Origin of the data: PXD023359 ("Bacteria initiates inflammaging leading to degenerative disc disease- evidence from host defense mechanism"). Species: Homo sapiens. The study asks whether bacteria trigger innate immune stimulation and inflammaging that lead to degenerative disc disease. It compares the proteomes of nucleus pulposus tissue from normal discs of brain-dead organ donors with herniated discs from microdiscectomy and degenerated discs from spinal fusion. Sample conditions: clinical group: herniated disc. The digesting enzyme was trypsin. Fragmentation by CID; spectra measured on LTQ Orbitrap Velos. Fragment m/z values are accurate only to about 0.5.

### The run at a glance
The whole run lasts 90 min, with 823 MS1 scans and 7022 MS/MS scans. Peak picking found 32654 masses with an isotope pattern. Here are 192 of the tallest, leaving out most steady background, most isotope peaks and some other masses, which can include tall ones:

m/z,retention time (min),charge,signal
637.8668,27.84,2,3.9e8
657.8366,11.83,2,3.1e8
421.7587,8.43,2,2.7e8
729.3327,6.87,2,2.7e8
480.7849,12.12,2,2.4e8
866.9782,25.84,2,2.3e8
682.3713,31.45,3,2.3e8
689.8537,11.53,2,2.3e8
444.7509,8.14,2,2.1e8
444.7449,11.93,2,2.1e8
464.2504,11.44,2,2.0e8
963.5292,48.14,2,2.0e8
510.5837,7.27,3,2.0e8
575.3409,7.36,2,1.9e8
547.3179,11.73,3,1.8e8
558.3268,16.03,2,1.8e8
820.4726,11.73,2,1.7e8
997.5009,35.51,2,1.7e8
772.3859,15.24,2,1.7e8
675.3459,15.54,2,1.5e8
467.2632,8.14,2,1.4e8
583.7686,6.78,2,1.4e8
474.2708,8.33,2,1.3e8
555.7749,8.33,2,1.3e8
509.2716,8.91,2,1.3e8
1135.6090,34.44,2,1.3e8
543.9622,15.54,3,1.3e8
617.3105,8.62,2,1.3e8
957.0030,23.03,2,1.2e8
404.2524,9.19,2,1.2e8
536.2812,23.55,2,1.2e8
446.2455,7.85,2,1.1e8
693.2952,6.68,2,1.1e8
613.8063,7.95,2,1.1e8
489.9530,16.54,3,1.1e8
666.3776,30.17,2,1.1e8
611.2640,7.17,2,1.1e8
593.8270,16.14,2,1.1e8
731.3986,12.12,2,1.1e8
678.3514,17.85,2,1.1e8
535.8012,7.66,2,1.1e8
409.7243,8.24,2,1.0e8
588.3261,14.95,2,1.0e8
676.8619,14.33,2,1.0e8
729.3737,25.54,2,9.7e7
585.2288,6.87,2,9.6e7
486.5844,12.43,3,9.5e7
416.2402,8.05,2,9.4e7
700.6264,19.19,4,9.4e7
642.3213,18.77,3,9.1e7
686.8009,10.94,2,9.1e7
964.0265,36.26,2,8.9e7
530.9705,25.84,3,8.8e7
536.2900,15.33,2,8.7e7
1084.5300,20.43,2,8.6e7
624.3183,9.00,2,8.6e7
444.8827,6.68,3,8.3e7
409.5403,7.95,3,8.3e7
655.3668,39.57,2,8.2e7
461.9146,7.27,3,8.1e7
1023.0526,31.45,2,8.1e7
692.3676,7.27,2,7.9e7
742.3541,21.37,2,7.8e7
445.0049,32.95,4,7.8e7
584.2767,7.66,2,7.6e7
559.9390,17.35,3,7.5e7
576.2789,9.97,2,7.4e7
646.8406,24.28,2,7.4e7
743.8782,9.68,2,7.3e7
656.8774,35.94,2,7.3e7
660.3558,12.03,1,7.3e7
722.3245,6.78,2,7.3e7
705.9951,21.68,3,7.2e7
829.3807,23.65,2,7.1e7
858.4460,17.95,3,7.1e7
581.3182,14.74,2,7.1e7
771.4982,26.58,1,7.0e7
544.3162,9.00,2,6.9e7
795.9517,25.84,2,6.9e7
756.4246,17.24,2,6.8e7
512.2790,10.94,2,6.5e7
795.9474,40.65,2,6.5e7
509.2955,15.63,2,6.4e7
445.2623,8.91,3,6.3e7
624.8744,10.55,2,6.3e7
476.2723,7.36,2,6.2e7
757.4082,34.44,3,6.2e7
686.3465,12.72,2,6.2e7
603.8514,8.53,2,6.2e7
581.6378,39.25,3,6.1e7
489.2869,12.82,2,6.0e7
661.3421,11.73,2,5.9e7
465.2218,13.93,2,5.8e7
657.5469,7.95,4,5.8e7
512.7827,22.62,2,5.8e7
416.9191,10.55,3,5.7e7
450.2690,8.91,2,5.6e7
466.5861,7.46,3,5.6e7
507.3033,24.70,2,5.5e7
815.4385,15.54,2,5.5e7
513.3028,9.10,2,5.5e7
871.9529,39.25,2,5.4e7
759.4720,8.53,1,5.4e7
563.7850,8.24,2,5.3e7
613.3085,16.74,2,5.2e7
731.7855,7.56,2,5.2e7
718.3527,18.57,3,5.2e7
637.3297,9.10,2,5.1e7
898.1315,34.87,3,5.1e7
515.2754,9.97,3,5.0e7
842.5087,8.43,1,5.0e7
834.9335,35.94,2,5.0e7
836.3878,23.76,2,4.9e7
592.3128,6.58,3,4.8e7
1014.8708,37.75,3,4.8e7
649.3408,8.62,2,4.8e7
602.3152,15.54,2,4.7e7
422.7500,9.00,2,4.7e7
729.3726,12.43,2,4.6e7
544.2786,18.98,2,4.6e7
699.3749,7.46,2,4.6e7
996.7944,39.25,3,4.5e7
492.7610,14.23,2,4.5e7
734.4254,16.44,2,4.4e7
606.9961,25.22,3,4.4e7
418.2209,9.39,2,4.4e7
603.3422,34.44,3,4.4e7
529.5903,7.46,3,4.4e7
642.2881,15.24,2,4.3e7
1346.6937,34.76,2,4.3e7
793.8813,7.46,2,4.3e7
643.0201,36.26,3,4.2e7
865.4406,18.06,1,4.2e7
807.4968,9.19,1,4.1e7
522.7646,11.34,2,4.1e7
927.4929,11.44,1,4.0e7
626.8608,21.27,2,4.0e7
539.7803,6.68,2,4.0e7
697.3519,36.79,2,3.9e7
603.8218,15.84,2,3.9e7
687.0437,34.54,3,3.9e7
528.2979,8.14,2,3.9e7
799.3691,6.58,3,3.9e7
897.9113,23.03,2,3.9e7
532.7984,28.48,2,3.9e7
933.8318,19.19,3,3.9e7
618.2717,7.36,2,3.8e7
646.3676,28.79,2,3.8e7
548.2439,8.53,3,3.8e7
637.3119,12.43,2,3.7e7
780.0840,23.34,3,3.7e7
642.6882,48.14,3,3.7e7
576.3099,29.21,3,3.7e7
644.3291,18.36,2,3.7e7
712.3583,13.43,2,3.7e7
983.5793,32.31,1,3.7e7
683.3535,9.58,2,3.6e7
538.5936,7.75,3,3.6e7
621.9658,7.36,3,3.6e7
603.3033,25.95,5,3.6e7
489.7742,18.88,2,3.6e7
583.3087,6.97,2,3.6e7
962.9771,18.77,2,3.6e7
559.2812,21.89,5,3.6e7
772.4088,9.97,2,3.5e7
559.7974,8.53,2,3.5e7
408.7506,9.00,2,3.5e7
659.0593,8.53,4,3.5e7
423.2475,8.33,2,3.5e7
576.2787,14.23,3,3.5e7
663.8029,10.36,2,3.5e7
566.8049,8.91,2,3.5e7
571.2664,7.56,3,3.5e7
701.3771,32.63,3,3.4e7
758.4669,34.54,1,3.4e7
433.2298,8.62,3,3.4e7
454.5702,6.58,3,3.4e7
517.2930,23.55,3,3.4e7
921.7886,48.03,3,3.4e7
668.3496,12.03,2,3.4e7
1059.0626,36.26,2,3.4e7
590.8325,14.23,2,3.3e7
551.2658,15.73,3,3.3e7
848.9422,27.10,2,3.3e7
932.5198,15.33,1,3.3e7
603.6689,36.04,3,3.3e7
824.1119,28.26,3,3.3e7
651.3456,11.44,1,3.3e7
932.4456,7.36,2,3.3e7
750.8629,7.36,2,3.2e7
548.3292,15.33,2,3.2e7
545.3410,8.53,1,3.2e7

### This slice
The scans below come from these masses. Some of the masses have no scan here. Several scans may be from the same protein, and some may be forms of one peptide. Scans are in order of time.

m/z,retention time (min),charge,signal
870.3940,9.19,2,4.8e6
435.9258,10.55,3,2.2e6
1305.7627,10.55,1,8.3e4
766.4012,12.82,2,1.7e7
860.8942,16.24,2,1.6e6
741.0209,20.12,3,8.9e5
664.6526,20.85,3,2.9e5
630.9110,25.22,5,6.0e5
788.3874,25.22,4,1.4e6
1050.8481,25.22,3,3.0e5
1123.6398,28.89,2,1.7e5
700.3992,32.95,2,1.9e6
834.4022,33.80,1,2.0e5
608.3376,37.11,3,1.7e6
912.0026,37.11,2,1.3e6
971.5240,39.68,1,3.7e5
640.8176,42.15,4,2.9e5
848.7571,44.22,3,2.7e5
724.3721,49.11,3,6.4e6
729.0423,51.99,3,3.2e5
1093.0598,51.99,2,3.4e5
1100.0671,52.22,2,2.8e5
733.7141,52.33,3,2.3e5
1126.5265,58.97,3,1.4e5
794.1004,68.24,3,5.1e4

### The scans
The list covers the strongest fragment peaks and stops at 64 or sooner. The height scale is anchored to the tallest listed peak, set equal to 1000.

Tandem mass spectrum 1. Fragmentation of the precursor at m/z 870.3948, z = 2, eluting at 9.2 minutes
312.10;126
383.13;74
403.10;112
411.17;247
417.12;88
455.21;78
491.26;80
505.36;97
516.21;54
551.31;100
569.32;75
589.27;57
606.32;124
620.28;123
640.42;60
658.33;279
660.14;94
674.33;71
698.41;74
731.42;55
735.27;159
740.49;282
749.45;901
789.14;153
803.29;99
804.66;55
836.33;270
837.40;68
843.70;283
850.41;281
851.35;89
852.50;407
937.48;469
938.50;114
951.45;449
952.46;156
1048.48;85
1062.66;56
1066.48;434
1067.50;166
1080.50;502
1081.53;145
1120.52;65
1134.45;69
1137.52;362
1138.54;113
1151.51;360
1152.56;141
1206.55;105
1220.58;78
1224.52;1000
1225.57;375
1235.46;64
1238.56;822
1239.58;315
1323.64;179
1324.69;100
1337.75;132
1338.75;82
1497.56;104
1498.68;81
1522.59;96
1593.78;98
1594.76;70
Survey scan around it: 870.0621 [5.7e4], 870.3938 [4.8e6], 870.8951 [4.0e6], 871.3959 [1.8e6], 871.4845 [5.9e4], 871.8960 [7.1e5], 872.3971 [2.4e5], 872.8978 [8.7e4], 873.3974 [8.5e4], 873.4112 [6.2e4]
Matched peaks: no assignments
Assignment: unassigned

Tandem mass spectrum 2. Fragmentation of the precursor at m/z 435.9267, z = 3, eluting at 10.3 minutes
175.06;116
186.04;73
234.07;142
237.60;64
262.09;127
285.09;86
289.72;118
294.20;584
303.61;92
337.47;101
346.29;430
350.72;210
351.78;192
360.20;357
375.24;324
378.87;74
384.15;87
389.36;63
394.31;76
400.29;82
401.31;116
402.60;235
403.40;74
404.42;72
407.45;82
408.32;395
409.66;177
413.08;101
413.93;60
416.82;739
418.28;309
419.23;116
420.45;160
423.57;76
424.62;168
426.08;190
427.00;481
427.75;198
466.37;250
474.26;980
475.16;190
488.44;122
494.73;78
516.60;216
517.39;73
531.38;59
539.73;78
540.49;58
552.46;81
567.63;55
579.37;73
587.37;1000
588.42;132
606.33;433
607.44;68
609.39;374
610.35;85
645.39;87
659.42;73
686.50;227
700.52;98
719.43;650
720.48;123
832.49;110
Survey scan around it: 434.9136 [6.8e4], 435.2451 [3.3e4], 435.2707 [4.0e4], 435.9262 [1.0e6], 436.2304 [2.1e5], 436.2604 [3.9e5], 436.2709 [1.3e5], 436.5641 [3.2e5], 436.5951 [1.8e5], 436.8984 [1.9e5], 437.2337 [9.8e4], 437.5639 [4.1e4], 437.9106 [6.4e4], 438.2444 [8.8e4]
Matched peaks:
175.06,y1
360.20,y3
474.26,y4
237.60,y4²⁺
587.37,y5
294.20,y5²⁺
700.52,y6
350.72,y6²⁺
394.31,y7²⁺
606.33,b5
303.61,b5²⁺
719.43,b6
832.49,b7
416.82,b7²⁺
475.16,y4 13C
588.42,y5 13C
607.44,b5 13C
720.48,b6 13C
Assignment: KYLNSILNGKR (confident)

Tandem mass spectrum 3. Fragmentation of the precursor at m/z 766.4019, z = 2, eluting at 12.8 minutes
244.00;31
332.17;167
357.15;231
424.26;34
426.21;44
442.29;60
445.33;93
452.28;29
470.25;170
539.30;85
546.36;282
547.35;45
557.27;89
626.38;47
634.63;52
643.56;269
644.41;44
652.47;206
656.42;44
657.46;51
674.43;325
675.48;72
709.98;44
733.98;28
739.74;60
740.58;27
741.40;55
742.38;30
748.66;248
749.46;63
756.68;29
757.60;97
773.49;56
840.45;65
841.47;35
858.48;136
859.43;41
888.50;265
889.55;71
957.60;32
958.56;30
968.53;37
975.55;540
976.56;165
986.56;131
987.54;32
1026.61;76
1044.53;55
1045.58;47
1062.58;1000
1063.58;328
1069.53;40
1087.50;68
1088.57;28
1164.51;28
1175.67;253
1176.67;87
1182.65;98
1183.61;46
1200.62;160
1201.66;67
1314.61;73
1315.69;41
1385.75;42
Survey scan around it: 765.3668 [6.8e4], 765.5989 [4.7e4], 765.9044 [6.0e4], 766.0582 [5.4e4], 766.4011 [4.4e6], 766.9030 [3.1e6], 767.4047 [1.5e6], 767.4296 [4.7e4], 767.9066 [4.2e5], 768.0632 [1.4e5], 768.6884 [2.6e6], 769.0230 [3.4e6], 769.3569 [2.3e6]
Matched peaks:
546.36,y5
1087.50,y10
709.98,y13²⁺
445.33,b4
986.56,b9
1385.75,b13
657.46,y6-H2O
1069.53,y10-H2O
968.53,b9-H2O
1026.61,b10-NH3
357.15,y3-NH3 or b3-NH3
757.60,prec-H2O²⁺
547.35,y5 13C
987.54,b9 13C
1088.57,y10 13C
Assignment: LMEADIAIQ[Deamidated]GDKVK (tentative) / DLEEQIETELGKK (doubtful)

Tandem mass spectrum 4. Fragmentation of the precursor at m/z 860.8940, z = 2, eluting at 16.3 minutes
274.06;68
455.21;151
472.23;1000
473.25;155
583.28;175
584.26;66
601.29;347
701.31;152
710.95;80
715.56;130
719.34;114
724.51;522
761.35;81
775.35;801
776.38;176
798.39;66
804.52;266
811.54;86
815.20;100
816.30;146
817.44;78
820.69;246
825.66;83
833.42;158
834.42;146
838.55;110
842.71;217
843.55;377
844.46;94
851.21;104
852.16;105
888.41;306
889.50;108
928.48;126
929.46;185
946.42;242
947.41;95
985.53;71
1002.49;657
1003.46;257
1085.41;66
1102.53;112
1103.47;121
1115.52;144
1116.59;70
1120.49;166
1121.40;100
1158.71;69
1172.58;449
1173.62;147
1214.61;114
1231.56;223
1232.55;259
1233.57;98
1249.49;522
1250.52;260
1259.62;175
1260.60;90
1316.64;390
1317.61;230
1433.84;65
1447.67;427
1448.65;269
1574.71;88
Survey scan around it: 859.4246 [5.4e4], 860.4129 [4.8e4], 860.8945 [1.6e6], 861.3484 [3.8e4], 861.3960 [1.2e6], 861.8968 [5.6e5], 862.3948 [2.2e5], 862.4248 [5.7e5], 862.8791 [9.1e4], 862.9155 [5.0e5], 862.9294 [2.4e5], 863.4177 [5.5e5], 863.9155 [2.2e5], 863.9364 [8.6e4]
Matched peaks:
472.23,y4
601.29,y5
775.35,y6
888.41,y7
1002.49,y8
1115.52,y9
1172.58,y10
1259.62,y11
1316.64,y12
1447.67,y13
724.51,y13²⁺
804.52,y14²⁺
274.06,b2
719.34,b7
833.42,b8
946.42,b9
1120.49,b10
1249.49,b11
1574.71,b14
455.21,y4-NH3
583.28,y5-H2O
985.53,y8-NH3
701.31,b7-H2O
816.30,b8-NH3
928.48,b9-H2O
929.46,b9-NH3
1102.53,b10-H2O
1103.47,b10-NH3
1231.56,b11-H2O
1232.55,b11-NH3
852.16,prec-H2O²⁺
473.25,y4 13C
776.38,y6 13C
817.44,b8-NH3 13C
889.50,y7 13C
947.41,b9 13C
1003.46,y8 13C
1116.59,y9 13C
1121.40,b10 13C
1173.62,y10 13C
1233.57,b11-NH3 13C
1250.52,b11 13C
1260.60,y11 13C
1317.61,y12 13C
1448.65,y13 13C
Assignment: LC[Carbamidomethyl]MGSGLNLC[Propionamide]EPNNK (fairly confident)

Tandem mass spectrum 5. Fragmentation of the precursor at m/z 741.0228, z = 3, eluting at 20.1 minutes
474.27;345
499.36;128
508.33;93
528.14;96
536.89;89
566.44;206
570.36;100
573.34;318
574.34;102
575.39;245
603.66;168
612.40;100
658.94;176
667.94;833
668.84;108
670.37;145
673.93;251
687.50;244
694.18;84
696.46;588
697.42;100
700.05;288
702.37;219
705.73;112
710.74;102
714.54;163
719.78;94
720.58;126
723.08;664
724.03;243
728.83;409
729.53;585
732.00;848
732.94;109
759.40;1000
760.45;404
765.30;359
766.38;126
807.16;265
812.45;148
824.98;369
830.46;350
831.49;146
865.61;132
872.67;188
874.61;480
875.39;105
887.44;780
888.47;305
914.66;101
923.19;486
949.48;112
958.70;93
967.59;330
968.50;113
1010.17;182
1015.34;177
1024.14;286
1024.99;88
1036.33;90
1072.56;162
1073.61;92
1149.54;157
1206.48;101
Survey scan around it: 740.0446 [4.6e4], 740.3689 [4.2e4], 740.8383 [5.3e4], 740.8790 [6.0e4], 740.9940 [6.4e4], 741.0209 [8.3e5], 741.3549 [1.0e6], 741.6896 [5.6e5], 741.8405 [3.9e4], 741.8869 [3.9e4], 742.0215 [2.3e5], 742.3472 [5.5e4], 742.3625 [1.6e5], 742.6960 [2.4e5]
Matched peaks:
474.27,y3
573.34,y4
702.37,y5
759.40,y6
830.46,y7
887.44,y8
508.33,y9²⁺
1072.56,y10
536.89,y10²⁺
728.83,y14²⁺
807.16,y15²⁺
872.67,y16²⁺
923.19,y17²⁺
1010.17,y18²⁺
765.30,b6
949.48,b8
1036.33,b9
1149.54,b10
575.39,b10²⁺
1206.48,b11
667.94,b12²⁺
696.46,b13²⁺
732.00,b14²⁺
824.98,b16²⁺
874.61,b17²⁺
967.59,b18²⁺
1024.14,b19²⁺
812.45,y7-H2O
658.94,b12-H2O²⁺
574.34,y4 13C
766.38,b6 13C
831.49,y7 13C
888.47,y8 13C
1073.61,y10 13C
Assignment: DSC[Propionamide]TMRPSSLGQGAGEVWLR (fairly confident)

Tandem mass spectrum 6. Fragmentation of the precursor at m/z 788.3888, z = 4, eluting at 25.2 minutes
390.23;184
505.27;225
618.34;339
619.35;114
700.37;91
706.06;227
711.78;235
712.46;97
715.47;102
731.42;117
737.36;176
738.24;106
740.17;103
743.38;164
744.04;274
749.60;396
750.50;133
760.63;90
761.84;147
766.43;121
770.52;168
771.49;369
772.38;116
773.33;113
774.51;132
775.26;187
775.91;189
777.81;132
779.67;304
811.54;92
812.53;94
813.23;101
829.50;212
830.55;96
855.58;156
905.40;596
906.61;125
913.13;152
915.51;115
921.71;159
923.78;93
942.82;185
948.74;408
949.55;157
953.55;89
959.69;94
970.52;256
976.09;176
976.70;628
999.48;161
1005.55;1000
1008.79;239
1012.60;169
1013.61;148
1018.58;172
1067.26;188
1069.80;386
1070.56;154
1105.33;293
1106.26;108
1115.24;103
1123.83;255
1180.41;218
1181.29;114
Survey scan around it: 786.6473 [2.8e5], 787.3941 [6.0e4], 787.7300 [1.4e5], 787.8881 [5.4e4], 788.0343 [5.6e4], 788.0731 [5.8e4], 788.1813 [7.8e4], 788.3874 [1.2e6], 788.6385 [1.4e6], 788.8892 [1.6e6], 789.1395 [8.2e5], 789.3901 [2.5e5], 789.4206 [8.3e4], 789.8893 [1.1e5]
Matched peaks:
390.23,y3
505.27,y4
618.34,y5
905.40,y7
1018.58,y8
855.58,y13²⁺
913.13,y14²⁺
948.74,y15²⁺
1012.60,y16²⁺
1069.80,y17²⁺
1105.33,y18²⁺
1005.55,y25³⁺
829.50,b7
1067.26,b18²⁺
1123.83,b19²⁺
749.60,b19³⁺
1180.41,b20²⁺
619.35,y5 13C
830.55,b7 13C
Assignment: HSTIFENLANKADRDQYELLC[Propionamide]LDNTR (fairly confident)

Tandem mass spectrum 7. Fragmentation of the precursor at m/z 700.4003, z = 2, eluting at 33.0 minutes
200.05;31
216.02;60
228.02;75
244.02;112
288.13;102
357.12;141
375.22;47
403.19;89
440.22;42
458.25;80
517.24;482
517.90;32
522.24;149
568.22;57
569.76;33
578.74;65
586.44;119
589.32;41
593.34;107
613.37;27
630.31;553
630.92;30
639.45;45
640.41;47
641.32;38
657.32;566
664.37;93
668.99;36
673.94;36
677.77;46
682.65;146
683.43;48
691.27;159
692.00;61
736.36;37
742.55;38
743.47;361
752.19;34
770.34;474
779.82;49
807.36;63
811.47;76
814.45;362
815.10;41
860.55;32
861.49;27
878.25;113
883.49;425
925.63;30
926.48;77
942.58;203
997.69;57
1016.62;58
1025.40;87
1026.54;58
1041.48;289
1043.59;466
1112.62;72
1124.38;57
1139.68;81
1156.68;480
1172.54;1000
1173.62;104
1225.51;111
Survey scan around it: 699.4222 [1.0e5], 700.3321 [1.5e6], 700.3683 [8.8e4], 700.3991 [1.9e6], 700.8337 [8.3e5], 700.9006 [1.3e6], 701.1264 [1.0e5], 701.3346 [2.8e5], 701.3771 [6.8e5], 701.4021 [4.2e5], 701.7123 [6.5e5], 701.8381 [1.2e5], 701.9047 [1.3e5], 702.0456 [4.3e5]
Matched peaks:
288.13,y2
630.31,y6
743.47,y7
814.45,y8
593.34,y11²⁺
216.02,b2
586.44,b5
657.32,b6
770.34,b7
1041.48,b10
1112.62,b11
1225.51,b12
568.22,b5-H2O
639.45,b6-H2O
640.41,b6-NH3
691.27,prec-H2O²⁺
Assignment: QSKD[Methyl]LALAAEALR (tentative) / QSK[Methyl]DLALAAEALR (doubtful)

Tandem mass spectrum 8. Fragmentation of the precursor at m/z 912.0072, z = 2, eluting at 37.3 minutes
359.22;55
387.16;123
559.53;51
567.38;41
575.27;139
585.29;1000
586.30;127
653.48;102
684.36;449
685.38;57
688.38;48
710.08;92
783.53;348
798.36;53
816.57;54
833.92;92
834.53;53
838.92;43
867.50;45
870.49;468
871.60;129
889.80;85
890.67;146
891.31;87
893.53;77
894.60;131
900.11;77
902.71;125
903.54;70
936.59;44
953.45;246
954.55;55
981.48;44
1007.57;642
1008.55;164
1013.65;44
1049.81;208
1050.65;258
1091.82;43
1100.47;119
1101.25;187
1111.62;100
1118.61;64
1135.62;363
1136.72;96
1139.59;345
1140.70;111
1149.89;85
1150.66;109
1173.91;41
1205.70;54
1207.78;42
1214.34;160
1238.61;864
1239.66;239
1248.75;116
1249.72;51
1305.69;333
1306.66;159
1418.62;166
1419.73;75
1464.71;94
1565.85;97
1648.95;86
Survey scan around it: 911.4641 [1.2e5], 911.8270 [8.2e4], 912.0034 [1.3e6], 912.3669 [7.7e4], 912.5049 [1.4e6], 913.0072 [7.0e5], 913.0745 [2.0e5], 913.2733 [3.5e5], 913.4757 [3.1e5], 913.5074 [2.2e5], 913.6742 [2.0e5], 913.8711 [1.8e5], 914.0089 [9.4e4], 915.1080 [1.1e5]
Matched peaks:
359.22,y3
585.29,y5
684.36,y6
870.49,y7
1007.57,y8
1135.62,y9
1248.75,y10
1305.69,y11
653.48,y11²⁺
1418.62,y12
710.08,y12²⁺
1565.85,y13
783.53,y13²⁺
833.92,y14²⁺
575.27,b5
688.38,b6
816.57,b7
953.45,b8
1139.59,b9
1238.61,b10
1464.71,b12
567.38,y5-H2O
1118.61,y9-NH3
387.16,b3-H2O
798.36,b7-H2O
936.59,b8-NH3
1648.95,b14 or y14-H2O
902.71,prec-H2O²⁺
586.30,y5 13C
685.38,y6 13C
871.60,y7 13C
954.55,b8 13C
1008.55,y8 13C
1136.72,y9 13C
1140.70,b9 13C
1239.66,b10 13C
1249.72,y10 13C
1306.66,y11 13C
1419.73,y12 13C
Assignment: [Carbamidomethyl]-VTFLGLQHWVPELAR (fairly confident)

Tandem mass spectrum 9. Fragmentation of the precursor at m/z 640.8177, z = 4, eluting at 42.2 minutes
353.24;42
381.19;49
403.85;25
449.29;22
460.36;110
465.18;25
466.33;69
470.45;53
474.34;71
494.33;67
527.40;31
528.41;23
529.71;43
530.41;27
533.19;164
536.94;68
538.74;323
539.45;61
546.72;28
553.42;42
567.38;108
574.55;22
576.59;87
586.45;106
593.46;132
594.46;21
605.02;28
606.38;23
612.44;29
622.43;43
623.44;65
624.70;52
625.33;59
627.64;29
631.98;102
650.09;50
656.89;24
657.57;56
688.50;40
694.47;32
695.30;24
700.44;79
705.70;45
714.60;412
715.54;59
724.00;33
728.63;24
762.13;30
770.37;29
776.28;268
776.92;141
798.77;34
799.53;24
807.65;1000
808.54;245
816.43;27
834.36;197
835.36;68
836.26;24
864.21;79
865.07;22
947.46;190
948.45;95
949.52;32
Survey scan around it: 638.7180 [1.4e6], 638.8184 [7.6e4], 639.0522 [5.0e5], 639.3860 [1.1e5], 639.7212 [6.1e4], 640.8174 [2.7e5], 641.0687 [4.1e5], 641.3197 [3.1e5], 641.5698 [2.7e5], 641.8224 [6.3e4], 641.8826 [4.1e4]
Matched peaks: no assignments
Assignment: unassigned

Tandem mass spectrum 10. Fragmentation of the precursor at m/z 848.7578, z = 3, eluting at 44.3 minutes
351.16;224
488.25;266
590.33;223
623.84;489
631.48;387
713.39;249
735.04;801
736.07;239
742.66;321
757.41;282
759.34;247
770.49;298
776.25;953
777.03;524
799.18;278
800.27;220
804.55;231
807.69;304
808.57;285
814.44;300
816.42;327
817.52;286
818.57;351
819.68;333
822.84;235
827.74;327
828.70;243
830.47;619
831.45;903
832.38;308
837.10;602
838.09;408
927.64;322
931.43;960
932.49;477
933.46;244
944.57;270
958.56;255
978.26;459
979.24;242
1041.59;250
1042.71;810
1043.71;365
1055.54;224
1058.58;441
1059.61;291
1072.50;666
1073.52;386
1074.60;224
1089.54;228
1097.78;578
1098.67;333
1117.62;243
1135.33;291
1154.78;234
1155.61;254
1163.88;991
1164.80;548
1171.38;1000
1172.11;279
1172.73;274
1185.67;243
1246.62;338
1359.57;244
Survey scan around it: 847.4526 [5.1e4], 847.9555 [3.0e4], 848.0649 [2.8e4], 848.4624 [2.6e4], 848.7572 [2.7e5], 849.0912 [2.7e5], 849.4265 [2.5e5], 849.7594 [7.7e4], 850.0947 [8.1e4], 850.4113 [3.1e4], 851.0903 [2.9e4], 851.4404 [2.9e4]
Matched peaks:
351.16,y3
488.25,y4
631.48,y5
759.34,y6
830.47,y7
958.56,y8
1072.50,y9
1185.67,y10
807.69,y13²⁺
978.26,y16²⁺
1042.71,y17²⁺
1135.33,y19²⁺
757.41,y19³⁺
1163.88,y20²⁺
776.25,y20³⁺
590.33,b6
818.57,b8
931.43,b9
1117.62,b10
1246.62,b11
623.84,b11²⁺
1359.57,b12
1097.78,b19²⁺
1171.38,b20²⁺
1055.54,y9-NH3
1154.78,y20-H2O²⁺
932.49,b9 13C
1073.52,y9 13C
Assignment: SMGGKEDLIWELLNQAQE[Methyl]HFGK (fairly confident)

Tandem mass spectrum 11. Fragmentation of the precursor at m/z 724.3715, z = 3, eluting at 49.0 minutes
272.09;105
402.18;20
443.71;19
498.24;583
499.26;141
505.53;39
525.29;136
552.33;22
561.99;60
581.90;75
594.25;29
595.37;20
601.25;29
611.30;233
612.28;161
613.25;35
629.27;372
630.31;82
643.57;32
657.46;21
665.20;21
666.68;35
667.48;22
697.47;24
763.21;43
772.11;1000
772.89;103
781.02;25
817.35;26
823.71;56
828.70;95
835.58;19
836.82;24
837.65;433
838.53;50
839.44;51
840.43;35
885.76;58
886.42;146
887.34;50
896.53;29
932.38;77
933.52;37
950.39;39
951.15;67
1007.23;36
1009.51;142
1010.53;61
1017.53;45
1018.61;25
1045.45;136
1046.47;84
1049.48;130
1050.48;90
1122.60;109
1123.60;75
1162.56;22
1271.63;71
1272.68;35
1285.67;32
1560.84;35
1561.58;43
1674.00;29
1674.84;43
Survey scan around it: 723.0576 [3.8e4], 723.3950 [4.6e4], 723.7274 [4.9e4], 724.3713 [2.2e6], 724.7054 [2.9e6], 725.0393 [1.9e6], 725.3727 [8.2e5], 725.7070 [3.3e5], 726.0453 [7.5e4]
Matched peaks:
272.09,y2
498.24,y4
611.30,y5
886.42,y7
1049.48,y8
525.29,y8²⁺
1162.56,y9
581.90,y9²⁺
772.11,y13²⁺
828.70,y14²⁺
1007.23,y17²⁺
402.18,b4
629.27,b6
839.44,b8
896.53,b9
1009.51,b10
1122.60,b11
561.99,b11²⁺
1285.67,b12
643.57,b12²⁺
1560.84,b14
781.02,b14²⁺
837.65,b15²⁺
950.39,b17²⁺
594.25,y5-NH3
601.25,a6
499.26,y4 13C
630.31,b6 13C
840.43,b8 13C
887.34,y7 13C
1010.53,b10 13C
1050.48,y8 13C
1123.60,b11 13C
Assignment: SAGWNIPIGLLYC[Carbamidomethyl]DLPEPR (confident)

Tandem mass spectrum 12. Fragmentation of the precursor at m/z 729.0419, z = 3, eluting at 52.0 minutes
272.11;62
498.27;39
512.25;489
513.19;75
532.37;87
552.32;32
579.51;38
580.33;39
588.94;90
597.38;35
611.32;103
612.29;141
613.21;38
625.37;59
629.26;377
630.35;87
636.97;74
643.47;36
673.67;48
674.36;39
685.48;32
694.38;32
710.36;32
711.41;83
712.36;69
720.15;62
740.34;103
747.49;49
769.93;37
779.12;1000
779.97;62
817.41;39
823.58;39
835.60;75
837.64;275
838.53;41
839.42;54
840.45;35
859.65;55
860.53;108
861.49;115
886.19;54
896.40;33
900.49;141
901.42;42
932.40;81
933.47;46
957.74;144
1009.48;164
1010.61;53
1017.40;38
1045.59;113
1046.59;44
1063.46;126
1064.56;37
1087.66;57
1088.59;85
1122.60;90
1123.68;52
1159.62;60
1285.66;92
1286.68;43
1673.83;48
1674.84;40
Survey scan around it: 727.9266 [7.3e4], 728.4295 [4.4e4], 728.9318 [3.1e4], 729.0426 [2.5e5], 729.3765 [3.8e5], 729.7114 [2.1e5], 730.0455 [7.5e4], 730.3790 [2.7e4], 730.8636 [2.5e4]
Relative to scan 11, the neutral mass is about 14.01 Da heavier. Recurring here: that scan's b8, b9, b10, b11, b12, b12²⁺, b15²⁺ and y2. Shifted by that mass, divided by the ion's charge: that scan's b17²⁺ to 957.74, y4 to 512.25, y5 to 625.37, y7 to 900.49, y8 to 1063.46.
Matched peaks:
272.11,y2
512.25,y4
625.37,y5
740.34,y6
900.49,y7
1063.46,y8
532.37,y8²⁺
588.94,y9²⁺
779.12,y13²⁺
835.60,y14²⁺
629.26,b6
839.42,b8
896.40,b9
1009.48,b10
1122.60,b11
1285.66,b12
643.47,b12²⁺
1673.83,b15
837.64,b15²⁺
957.74,b17²⁺
769.93,y13-H2O²⁺
498.27,b5-H2O
611.32,b6-H2O
612.29,b6-NH3
513.19,y4 13C
613.21,b6-NH3 13C
630.35,b6 13C
840.45,b8 13C
901.42,y7 13C
1010.61,b10 13C
1064.56,y8 13C
1123.68,b11 13C
1286.68,b12 13C
1674.84,b15 13C
Assignment: SAGWNIPIGLLYC[Carbamidomethyl]DLPE[Methyl]PR (fairly confident)

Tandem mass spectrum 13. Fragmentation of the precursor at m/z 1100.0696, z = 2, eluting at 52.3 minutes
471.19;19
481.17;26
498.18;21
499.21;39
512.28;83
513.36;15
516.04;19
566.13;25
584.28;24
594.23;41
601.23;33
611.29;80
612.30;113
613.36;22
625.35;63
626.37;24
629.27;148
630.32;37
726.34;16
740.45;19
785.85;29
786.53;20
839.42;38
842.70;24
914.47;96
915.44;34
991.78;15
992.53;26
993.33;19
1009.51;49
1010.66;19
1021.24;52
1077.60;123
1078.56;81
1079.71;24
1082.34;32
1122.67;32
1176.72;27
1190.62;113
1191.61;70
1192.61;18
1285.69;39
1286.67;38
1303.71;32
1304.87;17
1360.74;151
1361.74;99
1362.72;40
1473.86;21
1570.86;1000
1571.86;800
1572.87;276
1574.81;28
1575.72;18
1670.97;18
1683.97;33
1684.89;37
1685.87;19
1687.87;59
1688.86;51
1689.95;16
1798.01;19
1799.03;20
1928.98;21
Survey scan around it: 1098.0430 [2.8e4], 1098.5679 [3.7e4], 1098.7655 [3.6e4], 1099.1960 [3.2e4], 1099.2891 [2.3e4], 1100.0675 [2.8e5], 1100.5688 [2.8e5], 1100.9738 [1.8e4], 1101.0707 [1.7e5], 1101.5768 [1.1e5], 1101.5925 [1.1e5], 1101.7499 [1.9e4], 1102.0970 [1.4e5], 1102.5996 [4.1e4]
Matched peaks: no assignments
Assignment: no confident match

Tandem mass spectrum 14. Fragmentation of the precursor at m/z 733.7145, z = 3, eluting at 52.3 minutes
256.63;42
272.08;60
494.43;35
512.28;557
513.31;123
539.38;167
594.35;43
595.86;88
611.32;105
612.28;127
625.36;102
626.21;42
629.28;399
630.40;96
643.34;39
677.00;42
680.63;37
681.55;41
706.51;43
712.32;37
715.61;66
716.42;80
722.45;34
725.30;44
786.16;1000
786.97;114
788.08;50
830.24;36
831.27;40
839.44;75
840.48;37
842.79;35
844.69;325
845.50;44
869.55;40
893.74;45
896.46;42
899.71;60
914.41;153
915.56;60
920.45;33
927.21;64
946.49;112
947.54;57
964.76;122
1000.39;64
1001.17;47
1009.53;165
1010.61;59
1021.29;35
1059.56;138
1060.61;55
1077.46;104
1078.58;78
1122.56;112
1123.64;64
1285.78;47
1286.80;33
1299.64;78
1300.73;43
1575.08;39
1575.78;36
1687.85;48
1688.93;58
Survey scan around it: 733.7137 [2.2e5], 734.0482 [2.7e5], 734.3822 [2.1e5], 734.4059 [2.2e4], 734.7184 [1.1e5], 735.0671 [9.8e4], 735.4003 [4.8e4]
Matched peaks: no assignments
Assignment: no reliable match

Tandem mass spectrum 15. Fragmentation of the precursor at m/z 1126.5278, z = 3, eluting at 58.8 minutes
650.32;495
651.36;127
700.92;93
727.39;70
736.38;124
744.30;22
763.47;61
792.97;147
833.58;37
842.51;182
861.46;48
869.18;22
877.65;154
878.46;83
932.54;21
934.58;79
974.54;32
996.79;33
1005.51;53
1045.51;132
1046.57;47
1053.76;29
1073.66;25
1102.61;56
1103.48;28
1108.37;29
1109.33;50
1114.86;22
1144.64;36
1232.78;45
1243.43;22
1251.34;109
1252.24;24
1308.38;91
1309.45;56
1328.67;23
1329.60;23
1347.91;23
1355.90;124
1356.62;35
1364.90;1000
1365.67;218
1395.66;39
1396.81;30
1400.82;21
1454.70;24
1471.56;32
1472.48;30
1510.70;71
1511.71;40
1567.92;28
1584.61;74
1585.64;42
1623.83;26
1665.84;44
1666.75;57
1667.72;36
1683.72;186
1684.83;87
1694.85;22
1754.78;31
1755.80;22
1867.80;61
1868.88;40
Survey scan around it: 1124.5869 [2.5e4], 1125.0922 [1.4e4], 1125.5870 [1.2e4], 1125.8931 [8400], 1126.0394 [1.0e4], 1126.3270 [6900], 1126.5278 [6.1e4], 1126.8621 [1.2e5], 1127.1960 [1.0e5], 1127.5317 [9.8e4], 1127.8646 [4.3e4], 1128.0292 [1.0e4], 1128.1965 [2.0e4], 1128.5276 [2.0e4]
Matched peaks:
650.32,y5
763.47,y6
1005.51,y8
1232.78,y10
1395.66,y11
1510.70,y12
1623.83,y13
1694.85,y14
744.30,b6
700.92,b12²⁺
1471.56,b13
736.38,b13²⁺
1584.61,b14
792.97,b14²⁺
1683.72,b15
842.51,b15²⁺
1754.78,b16
1867.80,b17
934.58,b17²⁺
1073.66,b19²⁺
1251.34,b22²⁺
1308.38,b23²⁺
1364.90,b24²⁺
1102.61,y9-NH3
1355.90,b24-H2O²⁺
877.65,y7 or b16²⁺
651.36,y5 13C
1103.48,y9-NH3 13C
1396.81,y11 13C
1472.48,b13 13C
1511.71,y12 13C
1585.64,b14 13C
1684.83,b15 13C
1755.80,b16 13C
1868.88,b17 13C
Assignment: QPNC[Propionamide]DDPETEEAALVAIDYINQNLPWGYK (leaning)

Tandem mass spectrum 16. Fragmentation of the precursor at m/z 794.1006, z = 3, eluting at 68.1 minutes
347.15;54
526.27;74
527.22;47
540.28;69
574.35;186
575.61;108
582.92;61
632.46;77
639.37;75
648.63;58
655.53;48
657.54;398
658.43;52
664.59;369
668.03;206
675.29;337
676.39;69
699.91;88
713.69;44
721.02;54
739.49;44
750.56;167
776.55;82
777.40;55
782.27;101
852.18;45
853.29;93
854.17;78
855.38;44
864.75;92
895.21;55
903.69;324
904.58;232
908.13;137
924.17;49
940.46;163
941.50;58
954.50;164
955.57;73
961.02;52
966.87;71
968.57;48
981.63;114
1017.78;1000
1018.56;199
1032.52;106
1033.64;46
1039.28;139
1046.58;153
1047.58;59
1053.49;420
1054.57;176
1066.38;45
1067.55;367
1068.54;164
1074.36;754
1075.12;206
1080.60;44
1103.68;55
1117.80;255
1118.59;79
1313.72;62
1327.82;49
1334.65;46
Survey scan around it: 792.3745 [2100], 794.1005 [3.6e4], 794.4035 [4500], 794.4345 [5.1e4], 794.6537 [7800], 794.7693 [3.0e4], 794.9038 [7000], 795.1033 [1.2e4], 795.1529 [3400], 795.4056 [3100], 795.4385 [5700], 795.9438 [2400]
Matched peaks:
347.15,y3
574.35,y5
675.29,y6
903.69,y8
1046.58,y9
1327.82,y12
664.59,y12²⁺
721.02,y13²⁺
940.46,b9
1053.49,b10
575.61,b11²⁺
632.46,b12²⁺
1334.65,b13
668.03,b13²⁺
739.49,b14²⁺
853.29,b16²⁺
961.02,b18²⁺
1017.78,b19²⁺
1074.36,b20²⁺
1117.80,b21²⁺ or y10
676.39,y6 13C
904.58,y8 13C
941.50,b9 13C
1047.58,y9 13C
1054.57,b10 13C
Assignment: VPTADLEDVLPLAE[Methyl]DITNILSK (doubtful)

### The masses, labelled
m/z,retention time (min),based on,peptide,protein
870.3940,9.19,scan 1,no label,-
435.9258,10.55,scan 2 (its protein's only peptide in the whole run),KYLNSILNGKR,VIP (rests on one peptide)
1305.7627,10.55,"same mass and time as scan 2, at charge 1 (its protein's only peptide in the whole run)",KYLNSILNGKR,VIP (rests on one peptide)
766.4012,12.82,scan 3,LMEADIAIQ[Deamidated]GDKVK (uncertain),"SPTB, if the peptide is right"
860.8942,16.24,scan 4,LC[Carbamidomethyl]MGSGLNLC[Propionamide]EPNNK,TF
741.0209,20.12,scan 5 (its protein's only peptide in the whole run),DSC[Propionamide]TMRPSSLGQGAGEVWLR,FGFBP2 (rests on one peptide)
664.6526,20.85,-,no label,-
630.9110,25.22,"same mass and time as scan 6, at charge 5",HSTIFENLANKADRDQYELLC[Propionamide]LDNTR,TF
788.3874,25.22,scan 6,HSTIFENLANKADRDQYELLC[Propionamide]LDNTR,TF
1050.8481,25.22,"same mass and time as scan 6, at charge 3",HSTIFENLANKADRDQYELLC[Propionamide]LDNTR,TF
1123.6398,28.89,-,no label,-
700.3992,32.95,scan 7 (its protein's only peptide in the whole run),QSKD[Methyl]LALAAEALR (site uncertain),GTPBP3 (rests on one peptide)
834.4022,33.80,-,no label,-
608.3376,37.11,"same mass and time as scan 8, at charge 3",[Carbamidomethyl]-VTFLGLQHWVPELAR,MFGE8
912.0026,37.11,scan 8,[Carbamidomethyl]-VTFLGLQHWVPELAR,MFGE8
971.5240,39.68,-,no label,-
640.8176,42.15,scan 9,no label,-
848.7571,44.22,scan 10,SMGGKEDLIWELLNQAQE[Methyl]HFGK,TF
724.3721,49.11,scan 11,SAGWNIPIGLLYC[Carbamidomethyl]DLPEPR,TF
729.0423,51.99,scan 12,SAGWNIPIGLLYC[Carbamidomethyl]DLPE[Methyl]PR,TF
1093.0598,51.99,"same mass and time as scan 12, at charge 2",SAGWNIPIGLLYC[Carbamidomethyl]DLPE[Methyl]PR,TF
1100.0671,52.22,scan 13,no label,-
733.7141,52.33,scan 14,no label,-
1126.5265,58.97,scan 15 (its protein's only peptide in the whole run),QPNC[Propionamide]DDPETEEAALVAIDYINQNLPWGYK (uncertain),"AHSG, if the peptide is right (rests on one peptide)"
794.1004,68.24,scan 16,VPTADLEDVLPLAE[Methyl]DITNILSK (only a guess),"GC, if the peptide is right"

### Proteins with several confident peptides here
- Scans 4, 6, 10, 11 and 12: 4 peptides of Serotransferrin (TF, P02787). These scans cover residues 144-162, 226-251, 274-295 and 516-530 of its 698 residues.